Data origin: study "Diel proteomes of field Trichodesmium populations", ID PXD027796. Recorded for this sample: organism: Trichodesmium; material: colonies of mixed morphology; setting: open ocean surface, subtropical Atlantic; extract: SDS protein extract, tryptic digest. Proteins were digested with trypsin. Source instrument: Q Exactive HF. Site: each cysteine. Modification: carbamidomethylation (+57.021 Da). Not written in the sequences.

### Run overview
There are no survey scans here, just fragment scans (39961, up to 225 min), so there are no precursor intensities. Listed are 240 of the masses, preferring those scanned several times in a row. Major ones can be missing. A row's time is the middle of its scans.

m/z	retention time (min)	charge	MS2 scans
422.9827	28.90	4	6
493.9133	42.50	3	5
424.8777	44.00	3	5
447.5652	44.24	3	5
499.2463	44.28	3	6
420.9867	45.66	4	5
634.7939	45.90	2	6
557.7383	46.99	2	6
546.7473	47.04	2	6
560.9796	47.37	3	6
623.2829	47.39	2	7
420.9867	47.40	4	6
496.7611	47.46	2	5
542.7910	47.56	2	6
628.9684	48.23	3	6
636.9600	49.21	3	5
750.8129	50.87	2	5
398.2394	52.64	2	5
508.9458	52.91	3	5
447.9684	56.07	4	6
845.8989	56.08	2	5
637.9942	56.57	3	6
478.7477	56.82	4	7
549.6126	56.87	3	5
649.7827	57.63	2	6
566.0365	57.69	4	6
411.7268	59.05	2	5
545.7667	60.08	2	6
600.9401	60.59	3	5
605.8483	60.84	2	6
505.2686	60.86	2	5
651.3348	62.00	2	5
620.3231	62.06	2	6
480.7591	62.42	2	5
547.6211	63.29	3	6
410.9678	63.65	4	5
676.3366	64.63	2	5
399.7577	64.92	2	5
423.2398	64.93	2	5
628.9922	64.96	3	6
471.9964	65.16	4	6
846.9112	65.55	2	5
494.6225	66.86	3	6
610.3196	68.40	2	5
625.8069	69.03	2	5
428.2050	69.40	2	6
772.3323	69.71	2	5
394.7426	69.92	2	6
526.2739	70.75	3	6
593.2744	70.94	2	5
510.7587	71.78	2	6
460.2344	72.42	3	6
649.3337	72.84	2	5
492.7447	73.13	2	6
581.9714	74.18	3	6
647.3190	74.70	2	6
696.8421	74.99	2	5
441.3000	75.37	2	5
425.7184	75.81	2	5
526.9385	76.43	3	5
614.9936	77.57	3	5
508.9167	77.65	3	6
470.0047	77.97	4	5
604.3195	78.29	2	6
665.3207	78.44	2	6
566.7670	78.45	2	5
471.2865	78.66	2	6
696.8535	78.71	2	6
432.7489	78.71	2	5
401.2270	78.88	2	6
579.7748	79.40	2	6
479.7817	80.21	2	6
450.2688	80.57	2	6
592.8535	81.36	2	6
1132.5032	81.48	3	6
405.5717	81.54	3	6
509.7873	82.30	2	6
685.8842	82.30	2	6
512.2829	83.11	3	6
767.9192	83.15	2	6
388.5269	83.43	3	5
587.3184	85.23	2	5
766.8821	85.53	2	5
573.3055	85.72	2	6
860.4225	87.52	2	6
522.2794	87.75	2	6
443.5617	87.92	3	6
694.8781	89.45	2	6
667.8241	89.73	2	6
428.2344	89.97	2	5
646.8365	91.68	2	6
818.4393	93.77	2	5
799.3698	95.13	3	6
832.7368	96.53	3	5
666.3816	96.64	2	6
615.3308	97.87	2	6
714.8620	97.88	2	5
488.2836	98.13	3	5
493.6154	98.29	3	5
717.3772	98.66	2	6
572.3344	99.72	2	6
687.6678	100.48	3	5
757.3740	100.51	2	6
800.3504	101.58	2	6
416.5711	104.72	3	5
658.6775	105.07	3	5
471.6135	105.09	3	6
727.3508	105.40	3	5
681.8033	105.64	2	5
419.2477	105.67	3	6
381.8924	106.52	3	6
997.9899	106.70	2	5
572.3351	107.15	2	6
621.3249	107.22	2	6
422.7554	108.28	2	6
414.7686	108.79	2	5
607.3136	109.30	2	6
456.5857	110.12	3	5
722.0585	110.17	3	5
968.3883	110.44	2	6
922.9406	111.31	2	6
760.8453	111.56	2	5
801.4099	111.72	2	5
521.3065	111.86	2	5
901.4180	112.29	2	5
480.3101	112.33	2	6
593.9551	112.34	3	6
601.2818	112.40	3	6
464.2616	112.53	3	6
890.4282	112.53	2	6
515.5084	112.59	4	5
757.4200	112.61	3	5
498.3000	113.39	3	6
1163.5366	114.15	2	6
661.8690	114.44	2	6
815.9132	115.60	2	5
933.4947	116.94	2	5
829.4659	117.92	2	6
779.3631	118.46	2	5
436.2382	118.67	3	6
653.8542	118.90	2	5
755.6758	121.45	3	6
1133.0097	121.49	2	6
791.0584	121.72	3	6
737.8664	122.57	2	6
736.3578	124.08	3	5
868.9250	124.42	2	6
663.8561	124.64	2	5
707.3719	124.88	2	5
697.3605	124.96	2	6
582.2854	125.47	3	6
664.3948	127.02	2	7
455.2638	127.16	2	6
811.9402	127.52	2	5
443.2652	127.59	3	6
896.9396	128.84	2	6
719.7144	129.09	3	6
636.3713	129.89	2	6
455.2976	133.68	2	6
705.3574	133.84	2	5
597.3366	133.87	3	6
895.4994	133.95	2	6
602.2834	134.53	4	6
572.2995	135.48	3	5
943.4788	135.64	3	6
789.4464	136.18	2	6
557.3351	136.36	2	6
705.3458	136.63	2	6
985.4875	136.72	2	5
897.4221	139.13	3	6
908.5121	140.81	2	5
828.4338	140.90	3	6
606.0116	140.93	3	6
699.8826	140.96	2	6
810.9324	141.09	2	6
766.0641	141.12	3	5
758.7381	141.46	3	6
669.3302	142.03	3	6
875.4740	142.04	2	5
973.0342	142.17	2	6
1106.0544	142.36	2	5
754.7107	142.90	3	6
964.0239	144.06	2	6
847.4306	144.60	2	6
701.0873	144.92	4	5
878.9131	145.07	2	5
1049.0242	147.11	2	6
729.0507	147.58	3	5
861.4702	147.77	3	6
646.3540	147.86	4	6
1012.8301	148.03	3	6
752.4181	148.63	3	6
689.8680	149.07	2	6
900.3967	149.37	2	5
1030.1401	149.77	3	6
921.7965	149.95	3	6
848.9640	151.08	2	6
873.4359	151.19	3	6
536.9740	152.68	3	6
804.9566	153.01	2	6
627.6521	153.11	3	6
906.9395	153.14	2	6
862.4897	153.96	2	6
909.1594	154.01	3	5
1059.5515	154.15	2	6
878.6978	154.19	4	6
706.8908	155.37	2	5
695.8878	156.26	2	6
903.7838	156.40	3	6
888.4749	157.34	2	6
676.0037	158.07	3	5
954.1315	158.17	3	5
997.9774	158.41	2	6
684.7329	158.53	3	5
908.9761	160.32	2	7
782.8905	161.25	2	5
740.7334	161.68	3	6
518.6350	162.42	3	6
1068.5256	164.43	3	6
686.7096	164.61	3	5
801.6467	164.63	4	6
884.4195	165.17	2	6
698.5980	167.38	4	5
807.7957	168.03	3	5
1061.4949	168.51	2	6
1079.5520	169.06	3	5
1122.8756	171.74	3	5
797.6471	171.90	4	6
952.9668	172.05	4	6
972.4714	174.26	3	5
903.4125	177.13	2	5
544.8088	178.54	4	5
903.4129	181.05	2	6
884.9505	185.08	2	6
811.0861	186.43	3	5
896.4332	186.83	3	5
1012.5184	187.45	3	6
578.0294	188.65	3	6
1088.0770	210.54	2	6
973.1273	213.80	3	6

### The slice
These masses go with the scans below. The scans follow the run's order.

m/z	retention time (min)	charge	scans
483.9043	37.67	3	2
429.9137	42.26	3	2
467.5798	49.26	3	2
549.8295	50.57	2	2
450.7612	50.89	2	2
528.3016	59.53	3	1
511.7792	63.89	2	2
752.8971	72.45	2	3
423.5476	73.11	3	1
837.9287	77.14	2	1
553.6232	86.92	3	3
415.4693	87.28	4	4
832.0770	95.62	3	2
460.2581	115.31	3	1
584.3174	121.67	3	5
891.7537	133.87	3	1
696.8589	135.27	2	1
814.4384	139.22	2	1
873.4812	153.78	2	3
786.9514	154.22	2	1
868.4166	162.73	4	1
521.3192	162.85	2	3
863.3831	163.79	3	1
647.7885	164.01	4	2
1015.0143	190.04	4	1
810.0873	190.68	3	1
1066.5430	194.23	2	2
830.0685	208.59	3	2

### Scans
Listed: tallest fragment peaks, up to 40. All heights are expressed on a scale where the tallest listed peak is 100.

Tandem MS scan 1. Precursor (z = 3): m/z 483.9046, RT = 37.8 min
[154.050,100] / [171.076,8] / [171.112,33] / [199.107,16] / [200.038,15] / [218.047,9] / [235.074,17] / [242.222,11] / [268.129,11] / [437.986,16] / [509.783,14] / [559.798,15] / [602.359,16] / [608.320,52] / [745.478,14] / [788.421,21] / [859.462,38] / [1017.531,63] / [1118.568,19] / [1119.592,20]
Peak annotations: y5+ = 602.359 | y7+ +AD = 788.421 | y8+ +A = 859.462 | y10+ +SA = 1017.531 | y11+ +T = 1118.568 | y11++ = 559.798 | y12++ +P = 608.320 | b2+ +SM[+15.9949] = 235.074 | b2-CH4SO+ = 171.076 | b3-CH4SO+ = 268.129 | VA internal = 171.112 | PT internal = 199.107
Ranked matches: {"SM[+15.9949]PTSAAADRVAEK": "90%"}

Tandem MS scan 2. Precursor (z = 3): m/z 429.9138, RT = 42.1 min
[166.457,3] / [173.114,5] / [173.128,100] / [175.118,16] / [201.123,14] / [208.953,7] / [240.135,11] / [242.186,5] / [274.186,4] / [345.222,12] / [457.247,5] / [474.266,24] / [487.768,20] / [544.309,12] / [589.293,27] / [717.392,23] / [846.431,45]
Peak annotations: y1+ +R = 175.118 | y2+ +V = 274.186 | y3+ +A = 345.222 | y3++ = 173.114 | y4+ +E = 474.266 | y5+ +D = 589.293 | y6+ +K = 717.392 | y7+ +E = 846.431 | y8++ +K = 487.768 | y9++ +L = 544.309 | b2+ +SI = 201.123 | y4-NH3+ = 457.247 | a2+ = 173.128 | LK internal = 242.186
Ranked matches: {"SILKEKDEAVR": "99%"}

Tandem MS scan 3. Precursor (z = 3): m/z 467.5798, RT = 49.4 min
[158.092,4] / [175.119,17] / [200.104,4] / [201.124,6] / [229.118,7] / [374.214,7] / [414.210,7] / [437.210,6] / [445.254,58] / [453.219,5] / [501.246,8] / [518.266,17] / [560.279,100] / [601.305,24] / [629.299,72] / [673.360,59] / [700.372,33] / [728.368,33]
Peak annotations: y1+ +R = 175.119 | y3+ +QA = 374.214 | y4+ +A = 445.254 | y5+ +D = 560.279 | y6+ +L = 673.360 | b4+ = 414.210 | b5+ +S = 501.246 | b6+ +Q = 629.299 | b7+ +V = 728.368 | y1-NH3+ = 158.092 | a6+ = 601.305 | a7+ = 700.372 | AQ internal = 200.104 | LD-CO internal = 201.124 | LD internal = 229.118
Ranked matches: {"GRAESQVLDAQAR": "99%"}

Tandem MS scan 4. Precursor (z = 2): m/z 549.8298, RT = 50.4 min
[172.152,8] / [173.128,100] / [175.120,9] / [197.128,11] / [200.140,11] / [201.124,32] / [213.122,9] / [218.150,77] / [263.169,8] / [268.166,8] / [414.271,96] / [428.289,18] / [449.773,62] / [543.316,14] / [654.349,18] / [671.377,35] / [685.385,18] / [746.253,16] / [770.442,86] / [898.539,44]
Peak annotations: y2+ +AK = 218.150 | y4+ +PV = 414.271 | y5+ +E = 543.316 | y6+ +Q = 671.377 | y7+ +V = 770.442 | y8+ +K = 898.539 | y8++ = 449.773 | b2+ +SL = 201.124 | b4+ +KV = 428.289 | b6+ +QE = 685.385 | y2-H2O+ = 200.140 | y6-NH3+ = 654.349 | a2+ = 173.128 | PV internal = 197.128 | PVA internal = 268.166
Ranked matches: {"SLKVQEPVAK": "99%"}

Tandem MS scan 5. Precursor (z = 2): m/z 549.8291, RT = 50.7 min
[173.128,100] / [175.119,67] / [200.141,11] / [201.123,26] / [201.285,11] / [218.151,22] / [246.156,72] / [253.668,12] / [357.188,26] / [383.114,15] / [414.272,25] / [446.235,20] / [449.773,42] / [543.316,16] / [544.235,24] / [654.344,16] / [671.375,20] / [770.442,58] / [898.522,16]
The same precursor as scan 4 and at about the same time. Recurring here: scan 4's b2+, y2+, y4+, y5+, y6+, y7+ and y8++.
Peak annotations: y2+ +AK = 218.151 | y4+ +PV = 414.272 | y5+ +E = 543.316 | y6+ +Q = 671.375 | y7+ +V = 770.442 | y8++ +K = 449.773 | b2+ +SL = 201.123 | y2-H2O+ = 200.141 | y6-NH3+ = 654.344 | a2+ = 173.128
Ranked matches: {"SLKVQEPVAK": "99%"}

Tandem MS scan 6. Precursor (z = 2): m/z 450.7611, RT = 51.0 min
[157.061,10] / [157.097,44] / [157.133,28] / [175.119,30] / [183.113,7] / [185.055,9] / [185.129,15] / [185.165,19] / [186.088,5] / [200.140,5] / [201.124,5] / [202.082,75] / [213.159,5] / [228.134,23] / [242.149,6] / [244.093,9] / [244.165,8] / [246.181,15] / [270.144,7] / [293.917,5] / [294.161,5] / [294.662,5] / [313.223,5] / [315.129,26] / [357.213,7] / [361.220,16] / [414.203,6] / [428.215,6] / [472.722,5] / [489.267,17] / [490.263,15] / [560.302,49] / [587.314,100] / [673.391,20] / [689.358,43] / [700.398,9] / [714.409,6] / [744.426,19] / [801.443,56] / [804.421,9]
Peak annotations: y2+ +VK = 246.181 | y4+ +NE = 489.267 | y5+ +A = 560.302 | y6+ +I = 673.391 | y7+ +A = 744.426 | y8+ +G = 801.443 | b2+ +VG = 157.097 | b3+ +A = 228.134 | y3-H2O+ = 357.213 | a3+ = 200.140 | GAI internal = 242.149 | ANE internal = 315.129 | IANE internal = 428.215
Ranked matches: {"VGAIANEVK": "99%"}

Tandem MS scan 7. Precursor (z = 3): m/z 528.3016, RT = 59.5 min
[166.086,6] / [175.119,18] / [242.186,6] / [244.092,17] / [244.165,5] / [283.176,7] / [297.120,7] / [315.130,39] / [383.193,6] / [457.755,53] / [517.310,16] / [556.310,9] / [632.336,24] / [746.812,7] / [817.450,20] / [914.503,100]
Peak annotations: y1+ +R = 175.119 | y4+ +TQL = 517.310 | y5+ +D = 632.336 | y7+ +GK = 817.450 | y8+ +P = 914.503 | y8++ = 457.755 | b2+ +LK = 242.186 | b5+ +QDA = 556.310 | QD internal = 244.092 | PGK internal = 283.176 | QDA internal = 315.130
Ranked matches: {"LKQDAIPGKDTQLR": "99%"}

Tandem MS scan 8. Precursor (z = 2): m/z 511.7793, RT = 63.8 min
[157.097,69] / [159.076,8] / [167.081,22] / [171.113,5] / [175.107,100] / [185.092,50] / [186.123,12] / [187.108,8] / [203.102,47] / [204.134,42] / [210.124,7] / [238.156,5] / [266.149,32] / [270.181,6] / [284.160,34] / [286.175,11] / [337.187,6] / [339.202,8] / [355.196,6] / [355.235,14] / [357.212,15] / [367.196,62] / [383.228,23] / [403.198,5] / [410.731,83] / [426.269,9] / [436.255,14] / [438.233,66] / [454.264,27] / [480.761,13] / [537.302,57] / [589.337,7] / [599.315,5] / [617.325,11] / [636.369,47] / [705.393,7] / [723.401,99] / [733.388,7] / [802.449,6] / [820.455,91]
Peak annotations: y2+ +GK = 204.134 | y3+ +Y = 367.196 | y4+ +A = 438.233 | y5+ +V = 537.302 | y6+ +V = 636.369 | y7+ +S = 723.401 | y8+ +P = 820.455 | y8++ = 410.731 | b2+ +TT = 203.102 | y2-H2O+ = 186.123 | y2-NH3+ = 187.108 | y7-H2O+ = 705.393 | y8-H2O+ = 802.449 | b2-H2O+ = 185.092 | a2+ = 175.107 | VA internal = 171.113 | PSV-H2O internal = 266.149 | VVA internal = 270.181 | PSV internal = 284.160 | SVV internal = 286.175 | SVVA internal = 357.212 | PSVV internal = 383.228 | PSVVA internal = 454.264 | PSVVAY internal = 617.325
Ranked matches: {"TTPSVVAYGK": "99%"}

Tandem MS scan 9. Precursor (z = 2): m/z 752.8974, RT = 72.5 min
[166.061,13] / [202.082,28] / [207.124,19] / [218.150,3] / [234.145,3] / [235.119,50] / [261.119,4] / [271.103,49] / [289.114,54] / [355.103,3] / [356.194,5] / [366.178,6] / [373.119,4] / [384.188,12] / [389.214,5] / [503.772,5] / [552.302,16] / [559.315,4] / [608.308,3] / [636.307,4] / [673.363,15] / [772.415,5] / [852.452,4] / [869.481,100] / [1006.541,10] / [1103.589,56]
Peak annotations: y2+ +AK = 218.150 | y5+ +GGG = 389.214 | y10+ = 869.481 | y11+ +H = 1006.541 | y11++ = 503.772 | y12+ +P = 1103.589 | y12++ = 552.302 | b2+ +SN = 202.082 | b3+ +S = 289.114 | b6+ +IPH = 636.307 | y10-NH3+ = 852.452 | b3-H2O+ = 271.103 | b4-H2O+ = 384.188 | a3+ = 261.119 | PH-CO internal = 207.124 | PH internal = 235.119
Ranked matches: {"SNSIPHPINGVGGGAK": "90%"}

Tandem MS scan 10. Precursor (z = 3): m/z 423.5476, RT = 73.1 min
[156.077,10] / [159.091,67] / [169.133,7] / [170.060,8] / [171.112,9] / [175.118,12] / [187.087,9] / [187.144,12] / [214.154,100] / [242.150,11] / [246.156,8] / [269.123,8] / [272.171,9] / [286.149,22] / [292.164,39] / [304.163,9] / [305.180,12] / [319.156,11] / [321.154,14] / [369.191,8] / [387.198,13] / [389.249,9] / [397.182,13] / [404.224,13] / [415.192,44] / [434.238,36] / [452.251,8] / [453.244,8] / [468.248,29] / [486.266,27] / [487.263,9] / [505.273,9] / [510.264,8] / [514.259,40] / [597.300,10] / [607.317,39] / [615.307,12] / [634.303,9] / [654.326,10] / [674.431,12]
Peak annotations: none
Ranked matches: unidentified

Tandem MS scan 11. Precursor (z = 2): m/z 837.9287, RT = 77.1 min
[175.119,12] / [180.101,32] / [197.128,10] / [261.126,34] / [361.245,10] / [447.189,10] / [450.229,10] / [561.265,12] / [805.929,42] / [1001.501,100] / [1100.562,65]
Peak annotations: y1+ +R = 175.119 | y8+ = 1001.501 | y9+ +V = 1100.562 | b2+ +IM[+15.9949] = 261.126 | b4+ +AD = 447.189 | b2-CH4SO+ = 197.128 | parent-CH4SO++ = 805.929
Ranked matches: {"IM[+15.9949]ADKVYTSAEFKR": "90%"}

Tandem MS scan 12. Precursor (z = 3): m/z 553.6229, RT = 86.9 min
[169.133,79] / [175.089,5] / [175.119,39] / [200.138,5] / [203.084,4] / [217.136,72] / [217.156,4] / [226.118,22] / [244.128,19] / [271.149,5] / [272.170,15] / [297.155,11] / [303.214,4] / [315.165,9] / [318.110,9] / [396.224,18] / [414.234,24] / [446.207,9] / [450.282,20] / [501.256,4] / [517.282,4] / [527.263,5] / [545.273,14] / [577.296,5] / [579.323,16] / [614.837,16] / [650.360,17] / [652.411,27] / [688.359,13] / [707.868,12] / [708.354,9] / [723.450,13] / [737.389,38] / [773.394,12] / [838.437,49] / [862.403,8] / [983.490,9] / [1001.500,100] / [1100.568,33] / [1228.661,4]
Against scan 11, the neutral mass is about 16.00 Da lighter. Shared peaks include that scan's y1+, y8+ and y9+.
Peak annotations: y1+ +R = 175.119 | y2+ +K = 303.214 | y3+ +F = 450.282 | y4+ +E = 579.323 | y5+ +A = 650.360 | y6+ +S = 737.389 | y7+ +T = 838.437 | y8+ +Y = 1001.500 | y8++ = 501.256 | y9+ +V = 1100.568 | y10+ +K = 1228.661 | y10++ = 614.837 | y12++ +AD = 707.868 | y13++ +M = 773.394 | y8-H2O+ = 983.490 | a2+ = 217.136 | MA-CO internal = 175.089 | MA internal = 203.084 | DK internal = 244.128 | ADK internal = 315.165 | MAD internal = 318.110 | ADKV internal = 414.234 | MADK internal = 446.207
Ranked matches: {"IMADKVYTSAEFKR": "99%"}

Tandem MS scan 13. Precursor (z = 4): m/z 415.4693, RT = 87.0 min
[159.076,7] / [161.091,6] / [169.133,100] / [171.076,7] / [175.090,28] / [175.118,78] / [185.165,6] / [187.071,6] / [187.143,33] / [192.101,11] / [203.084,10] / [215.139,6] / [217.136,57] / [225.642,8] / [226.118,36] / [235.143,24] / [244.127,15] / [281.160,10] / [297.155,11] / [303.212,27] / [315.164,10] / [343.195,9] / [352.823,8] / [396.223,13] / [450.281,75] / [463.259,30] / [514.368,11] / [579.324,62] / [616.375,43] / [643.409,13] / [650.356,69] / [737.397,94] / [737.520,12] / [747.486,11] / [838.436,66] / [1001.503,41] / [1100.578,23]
Same neutral mass as scan 12, in a different charge state and at about the same time. Recurring here: that scan's y2+, y3+, y4+, y5+, y6+, y7+, y8+ and y9+.
Peak annotations: y1+ +R = 175.118 | y2+ +K = 303.212 | y3+ +F = 450.281 | y3++ = 225.642 | y4+ +E = 579.324 | y5+ +A = 650.356 | y6+ +S = 737.397 | y7+ +T = 838.436 | y8+ +Y = 1001.503 | y9+ +V = 1100.578 | y4-H2O++ = 281.160 | a2+ = 217.136 | SA internal = 159.076 | MA-CO internal = 175.090 | AD internal = 187.071 | MA internal = 203.084 | DK internal = 244.127 | ADK internal = 315.164 | DKV internal = 343.195
Ranked matches: {"IMADKVYTSAEFKR": "99%"}

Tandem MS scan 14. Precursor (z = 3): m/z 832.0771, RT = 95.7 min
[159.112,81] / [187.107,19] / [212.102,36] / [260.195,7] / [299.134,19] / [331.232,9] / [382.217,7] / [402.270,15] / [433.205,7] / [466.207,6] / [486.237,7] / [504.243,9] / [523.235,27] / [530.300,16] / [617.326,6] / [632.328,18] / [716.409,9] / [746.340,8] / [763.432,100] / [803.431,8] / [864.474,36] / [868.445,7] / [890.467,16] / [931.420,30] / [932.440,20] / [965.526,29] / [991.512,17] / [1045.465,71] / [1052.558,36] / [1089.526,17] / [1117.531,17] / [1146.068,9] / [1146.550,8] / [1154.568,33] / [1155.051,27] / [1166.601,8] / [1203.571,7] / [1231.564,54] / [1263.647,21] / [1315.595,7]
Peak annotations: y2+ +LK = 260.195 | y3+ +A = 331.232 | y4+ +A = 402.270 | y7+ +PTY = 763.432 | y7++ = 382.217 | y8+ +T = 864.474 | y9+ +T = 965.526 | y10+ +S = 1052.558 | y11+ +N = 1166.601 | y12+ +P = 1263.647 | y12++ = 632.328 | y22++ = 1154.568 | b2+ +SV = 187.107 | b8+ = 932.440 | b11+ +GGA = 1117.531 | b12+ +N = 1231.564 | b9-H2O++ = 486.237 | a2+ = 159.112 | a11+ = 1089.526 | a12+ = 1203.571 | NP internal = 212.102 | PNS internal = 299.134 | PTYA internal = 433.205 | PTYAA internal = 504.243 | PTYAAL internal = 617.326 | PAYREE internal = 746.340
Ranked matches: {"SVPAYREEGGANPNSTTPTYAALK": "99%"}

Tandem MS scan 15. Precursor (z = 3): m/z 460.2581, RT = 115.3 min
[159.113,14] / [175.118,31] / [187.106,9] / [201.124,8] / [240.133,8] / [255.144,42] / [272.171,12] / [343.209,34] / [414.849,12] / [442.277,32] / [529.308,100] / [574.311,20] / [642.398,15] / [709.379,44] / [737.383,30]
Peak annotations: y1+ +R = 175.118 | y2+ +P = 272.171 | y3+ +A = 343.209 | y4+ +V = 442.277 | y5+ +S = 529.308 | y6+ +L = 642.398 | b5+ = 574.311 | b6+ +Y = 737.383 | y2-NH3+ = 255.144 | a6+ = 709.379 | SV-CO internal = 159.113 | SV internal = 187.106 | LS internal = 201.124
Ranked matches: {"GNRVFYLSVAPR": "99%"}

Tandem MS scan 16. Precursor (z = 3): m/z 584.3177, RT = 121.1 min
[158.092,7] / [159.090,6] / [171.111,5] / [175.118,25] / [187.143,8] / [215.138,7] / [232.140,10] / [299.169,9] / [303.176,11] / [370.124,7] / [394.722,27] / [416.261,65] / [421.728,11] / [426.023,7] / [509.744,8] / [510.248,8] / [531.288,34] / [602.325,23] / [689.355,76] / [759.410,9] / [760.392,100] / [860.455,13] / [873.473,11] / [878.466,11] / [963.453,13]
Peak annotations: none
Ranked matches: not identified

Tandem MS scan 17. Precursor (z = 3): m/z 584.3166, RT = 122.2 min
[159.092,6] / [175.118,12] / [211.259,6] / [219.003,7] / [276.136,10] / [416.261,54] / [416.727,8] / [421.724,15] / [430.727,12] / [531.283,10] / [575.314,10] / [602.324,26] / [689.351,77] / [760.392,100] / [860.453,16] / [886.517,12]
Peak annotations: none
Ranked matches: unknown

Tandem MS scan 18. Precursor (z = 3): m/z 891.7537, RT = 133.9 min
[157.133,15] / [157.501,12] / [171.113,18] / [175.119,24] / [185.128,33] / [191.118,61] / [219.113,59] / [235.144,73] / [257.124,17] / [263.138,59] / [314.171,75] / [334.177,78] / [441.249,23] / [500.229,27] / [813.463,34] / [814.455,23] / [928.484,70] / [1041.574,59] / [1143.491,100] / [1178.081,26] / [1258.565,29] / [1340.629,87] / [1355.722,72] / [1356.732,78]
Peak annotations: y3+ +FFK = 441.249 | y9+ = 1143.491 | b2+ +VY = 263.138 | b3+ +A = 334.177 | a2+ = 235.144
Ranked matches: {"VYAVVGKKDDNPENPCGCIDFFK at M+1": "60%"}

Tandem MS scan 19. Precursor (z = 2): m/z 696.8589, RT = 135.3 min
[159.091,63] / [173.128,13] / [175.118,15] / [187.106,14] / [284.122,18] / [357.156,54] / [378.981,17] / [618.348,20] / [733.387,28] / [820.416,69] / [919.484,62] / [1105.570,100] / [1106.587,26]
Peak annotations: y1+ +R = 175.118 | y7+ = 733.387 | y8+ +S = 820.416 | y9+ +V = 919.484 | y11+ +SV = 1105.570 | b3-H2O+ = 357.156 | SV internal = 187.106 | immonium W = 159.091
Ranked matches: {"WTSVVSD[+14.0157]IGTASR": "35%"}

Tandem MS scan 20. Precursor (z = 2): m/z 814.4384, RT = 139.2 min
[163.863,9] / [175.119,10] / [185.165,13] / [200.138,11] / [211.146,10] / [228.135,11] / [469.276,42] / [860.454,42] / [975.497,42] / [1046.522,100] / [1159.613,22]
Peak annotations: y1+ +R = 175.119 | y9+ = 860.454 | y10+ +D = 975.497 | y11+ +A = 1046.522 | y12+ +I = 1159.613 | b5+ = 469.276 | NL-CO internal = 200.138 | NL internal = 228.135
Ranked matches: {"AVANLIADGVTASNVGR": "90%"}

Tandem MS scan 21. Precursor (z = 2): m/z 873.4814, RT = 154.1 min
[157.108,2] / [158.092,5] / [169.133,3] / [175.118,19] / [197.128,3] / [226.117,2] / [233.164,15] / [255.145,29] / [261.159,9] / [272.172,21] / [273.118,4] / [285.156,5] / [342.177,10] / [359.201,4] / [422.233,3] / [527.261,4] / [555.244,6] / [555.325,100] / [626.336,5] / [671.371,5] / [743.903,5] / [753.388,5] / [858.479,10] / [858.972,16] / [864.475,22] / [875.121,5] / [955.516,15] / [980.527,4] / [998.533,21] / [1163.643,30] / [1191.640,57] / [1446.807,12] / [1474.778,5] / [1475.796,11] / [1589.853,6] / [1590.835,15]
Peak annotations: none
Ranked matches: no confident match

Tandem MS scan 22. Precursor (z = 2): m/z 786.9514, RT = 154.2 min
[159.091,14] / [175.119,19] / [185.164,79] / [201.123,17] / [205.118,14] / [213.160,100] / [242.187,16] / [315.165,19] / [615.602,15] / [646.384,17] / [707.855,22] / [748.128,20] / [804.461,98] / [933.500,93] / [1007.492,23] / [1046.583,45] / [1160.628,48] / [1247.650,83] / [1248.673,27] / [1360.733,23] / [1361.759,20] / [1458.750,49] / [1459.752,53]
Peak annotations: y1+ +R = 175.119 | y6+ = 646.384 | y8+ +GT = 804.461 | y9+ +E = 933.500 | y10+ +L = 1046.583 | y11+ +N = 1160.628 | y12+ +S = 1247.650 | y13+ +L = 1360.733 | b2+ +VL = 213.160 | a2+ = 185.164 | LS internal = 201.123 | LSN internal = 315.165
Ranked matches: {"VLLSNLEGTAITSVR": "99%"}

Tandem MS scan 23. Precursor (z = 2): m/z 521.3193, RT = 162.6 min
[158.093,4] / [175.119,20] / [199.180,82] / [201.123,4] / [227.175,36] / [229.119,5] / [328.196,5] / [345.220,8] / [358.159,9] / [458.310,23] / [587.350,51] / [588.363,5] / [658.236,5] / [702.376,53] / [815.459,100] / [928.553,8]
Peak annotations: y1+ +R = 175.119 | y3+ +GL = 345.220 | y4+ +I = 458.310 | y5+ +E = 587.350 | y6+ +D = 702.376 | y7+ +L = 815.459 | y8+ +L = 928.553 | b2+ +LL = 227.175 | y1-NH3+ = 158.093 | y3-NH3+ = 328.196 | a2+ = 199.180 | LD-CO internal = 201.123 | LD internal = 229.119 | LDE internal = 358.159
Ranked matches: {"LLLDEIGLR": "99%"}

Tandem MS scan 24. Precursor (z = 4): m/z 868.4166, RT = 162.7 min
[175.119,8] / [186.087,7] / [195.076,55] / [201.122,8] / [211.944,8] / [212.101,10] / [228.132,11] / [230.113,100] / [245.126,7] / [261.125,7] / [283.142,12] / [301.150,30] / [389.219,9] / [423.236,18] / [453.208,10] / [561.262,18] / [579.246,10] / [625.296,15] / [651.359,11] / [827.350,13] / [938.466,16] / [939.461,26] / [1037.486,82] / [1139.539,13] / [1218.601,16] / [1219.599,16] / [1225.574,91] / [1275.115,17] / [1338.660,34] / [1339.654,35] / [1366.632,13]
Peak annotations: y1+ +R = 175.119 | y3+ +FT = 423.236 | y5+ +SD = 625.296 | y7+ +SD = 827.350 | y9+ +PI = 1037.486 | y11+ +ST = 1225.574 | y12+ +L = 1338.660 | y17++ = 938.466 | y22++ = 1218.601 | b2+ +TQ = 230.113 | b3+ +A = 301.150 | y4-NH3++ = 261.125 | y10-NH3++ = 561.262 | b2-H2O+ = 212.101 | b3-H2O+ = 283.142 | LS internal = 201.122 | VQ internal = 228.132 | PYK internal = 389.219 | PFVGHL internal = 651.359 | y12+ iso1 = 1339.654
Ranked matches: {"TQATDSGFVQPYKGDPFVGHLSTPISDSDFTR": "90%"}

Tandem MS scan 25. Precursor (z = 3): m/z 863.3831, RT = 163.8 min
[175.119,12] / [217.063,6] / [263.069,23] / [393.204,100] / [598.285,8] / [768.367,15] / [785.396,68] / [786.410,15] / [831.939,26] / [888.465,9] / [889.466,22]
Peak annotations: y1+ +R = 175.119 | y6+ = 785.396 | y6++ = 393.204 | y13++ = 831.939 | b2+ +M[+15.9949]D = 263.069 | y6-NH3+ = 768.367
Ranked matches: {"M[+15.9949]DSDCWDVQLKFFDPENNRR": "90%"}

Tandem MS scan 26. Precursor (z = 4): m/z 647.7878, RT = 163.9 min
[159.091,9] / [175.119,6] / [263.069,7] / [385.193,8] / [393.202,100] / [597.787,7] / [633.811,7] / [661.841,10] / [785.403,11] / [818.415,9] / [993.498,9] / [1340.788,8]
The same neutral mass as scan 25, in a different charge state and at about the same time. Recurring here: scan 25's b2+, y1+, y6+ and y6++.
Peak annotations: y1+ +R = 175.119 | y6+ = 785.403 | y6++ = 393.202 | y9++ +FFD = 597.787 | y10++ +K = 661.841 | b2+ +M[+15.9949]D = 263.069 | NNR internal = 385.193 | immonium W = 159.091
Ranked matches: {"M[+15.9949]DSDCWDVQLKFFDPENNRR": "90%"}

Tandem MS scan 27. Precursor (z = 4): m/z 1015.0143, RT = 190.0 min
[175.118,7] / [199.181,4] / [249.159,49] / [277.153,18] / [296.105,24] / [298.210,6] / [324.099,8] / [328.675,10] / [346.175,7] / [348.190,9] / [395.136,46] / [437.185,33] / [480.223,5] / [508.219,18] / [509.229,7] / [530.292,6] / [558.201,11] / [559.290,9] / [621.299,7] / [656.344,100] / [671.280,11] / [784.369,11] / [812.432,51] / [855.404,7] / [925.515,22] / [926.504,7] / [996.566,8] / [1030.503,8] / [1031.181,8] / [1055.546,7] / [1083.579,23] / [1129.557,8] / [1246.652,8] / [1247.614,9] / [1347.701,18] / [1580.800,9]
Peak annotations: none
Ranked matches: not identified

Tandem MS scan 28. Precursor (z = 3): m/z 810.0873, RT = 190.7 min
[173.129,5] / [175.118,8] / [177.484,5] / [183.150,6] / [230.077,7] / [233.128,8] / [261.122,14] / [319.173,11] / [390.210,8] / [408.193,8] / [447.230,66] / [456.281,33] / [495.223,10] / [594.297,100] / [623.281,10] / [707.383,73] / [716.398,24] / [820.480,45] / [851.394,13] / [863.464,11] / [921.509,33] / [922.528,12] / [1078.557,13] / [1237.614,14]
Peak annotations: y1+ +R = 175.118 | y3+ +GS = 319.173 | y4+ +A = 390.210 | y5+ +G = 447.230 | y6+ +F = 594.297 | y7+ +L = 707.383 | y9+ +TL = 921.509 | y12+ +DNS = 1237.614 | b4+ = 456.281 | b6+ +PY = 716.398 | b7+ +F = 863.464 | b9+ +SQ = 1078.557 | DN internal = 230.077 | PY-CO internal = 233.128 | PY internal = 261.122 | PYF internal = 408.193 | PYFS internal = 495.223 | PYFSQ internal = 623.281
Ranked matches: {"KLDVPYFSQLDNSTLLFGAGSR": "99%"}

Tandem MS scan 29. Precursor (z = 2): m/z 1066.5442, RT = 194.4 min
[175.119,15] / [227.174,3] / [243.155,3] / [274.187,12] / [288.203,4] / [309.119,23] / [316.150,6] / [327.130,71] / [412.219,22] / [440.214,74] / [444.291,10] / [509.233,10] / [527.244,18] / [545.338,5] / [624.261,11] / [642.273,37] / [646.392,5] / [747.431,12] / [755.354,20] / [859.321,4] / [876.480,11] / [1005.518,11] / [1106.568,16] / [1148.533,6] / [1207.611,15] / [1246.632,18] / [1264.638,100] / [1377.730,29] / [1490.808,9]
Peak annotations: y1+ +R = 175.119 | y2+ +V = 274.187 | y4+ +GI = 444.291 | y5+ +T = 545.338 | y6+ +T = 646.392 | y7+ +T = 747.431 | y8+ +E = 876.480 | y9+ +E = 1005.518 | y10+ +T = 1106.568 | y11+ +T = 1207.611 | y12+ +G = 1264.638 | y13+ +I = 1377.730 | y14+ +L = 1490.808 | b3+ +[-17.0265]-QSQ = 327.130 | b4+ +L = 440.214 | b5+ +S = 527.244 | b6+ +D = 642.273 | b7+ +L = 755.354 | y12-H2O+ = 1246.632 | b3-H2O+ = 309.119 | b5-H2O+ = 509.233 | b6-H2O+ = 624.261 | a4+ = 412.219 | LI internal = 227.174 | LSD internal = 316.150
Ranked matches: {"[-17.0265]-QSQLSDLIGTTEETTTGIVR": "99%"}

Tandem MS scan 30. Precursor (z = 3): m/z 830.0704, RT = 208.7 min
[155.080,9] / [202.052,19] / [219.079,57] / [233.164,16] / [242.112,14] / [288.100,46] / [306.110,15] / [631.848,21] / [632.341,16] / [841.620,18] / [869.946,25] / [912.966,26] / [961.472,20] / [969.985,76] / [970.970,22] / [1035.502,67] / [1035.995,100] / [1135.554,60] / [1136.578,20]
Peak annotations: y11++ = 631.848 | y16++ = 912.966 | y17++ +N = 969.985 | y18++ +M = 1035.502 | y20++ +SI = 1135.554 | b2+ +AM[+15.9949] = 219.079 | b3+ +S = 306.110 | y17-NH3++ = 961.472 | b2-CH4SO+ = 155.080 | b3-CH4SO+ = 242.112 | b3-H2O+ = 288.100 | y18++ iso1 = 1035.995
Ranked matches: {"AM[+15.9949]SIMNSFVNDIFERIAAEASR": "90%"}

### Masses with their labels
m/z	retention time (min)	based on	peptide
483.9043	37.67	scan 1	SM[+15.9949]PTSAAADRVAEK
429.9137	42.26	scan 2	SILKEKDEAVR
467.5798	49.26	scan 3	GRAESQVLDAQAR
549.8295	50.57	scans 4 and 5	SLKVQEPVAK
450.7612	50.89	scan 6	VGAIANEVK
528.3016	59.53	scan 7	LKQDAIPGKDTQLR
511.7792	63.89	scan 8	TTPSVVAYGK
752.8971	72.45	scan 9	SNSIPHPINGVGGGAK
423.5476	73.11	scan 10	not assigned
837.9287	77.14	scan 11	IM[+15.9949]ADKVYTSAEFKR
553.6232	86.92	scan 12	IMADKVYTSAEFKR
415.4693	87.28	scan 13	IMADKVYTSAEFKR
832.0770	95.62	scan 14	SVPAYREEGGANPNSTTPTYAALK
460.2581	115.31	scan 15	GNRVFYLSVAPR
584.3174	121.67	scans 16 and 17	not assigned
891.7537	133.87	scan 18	VYAVVGKKDDNPENPCGCIDFFK at M+1 (uncertain)
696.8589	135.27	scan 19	WTSVVSD[+14.0157]IGTASR (only a guess)
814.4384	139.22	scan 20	AVANLIADGVTASNVGR
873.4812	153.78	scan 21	not assigned
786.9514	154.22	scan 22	VLLSNLEGTAITSVR
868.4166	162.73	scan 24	TQATDSGFVQPYKGDPFVGHLSTPISDSDFTR
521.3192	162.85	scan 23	LLLDEIGLR
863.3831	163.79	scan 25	M[+15.9949]DSDCWDVQLKFFDPENNRR
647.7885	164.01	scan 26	M[+15.9949]DSDCWDVQLKFFDPENNRR
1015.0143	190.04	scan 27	not assigned
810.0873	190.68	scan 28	KLDVPYFSQLDNSTLLFGAGSR
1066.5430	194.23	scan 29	[-17.0265]-QSQLSDLIGTTEETTTGIVR
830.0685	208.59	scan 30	AM[+15.9949]SIMNSFVNDIFERIAAEASR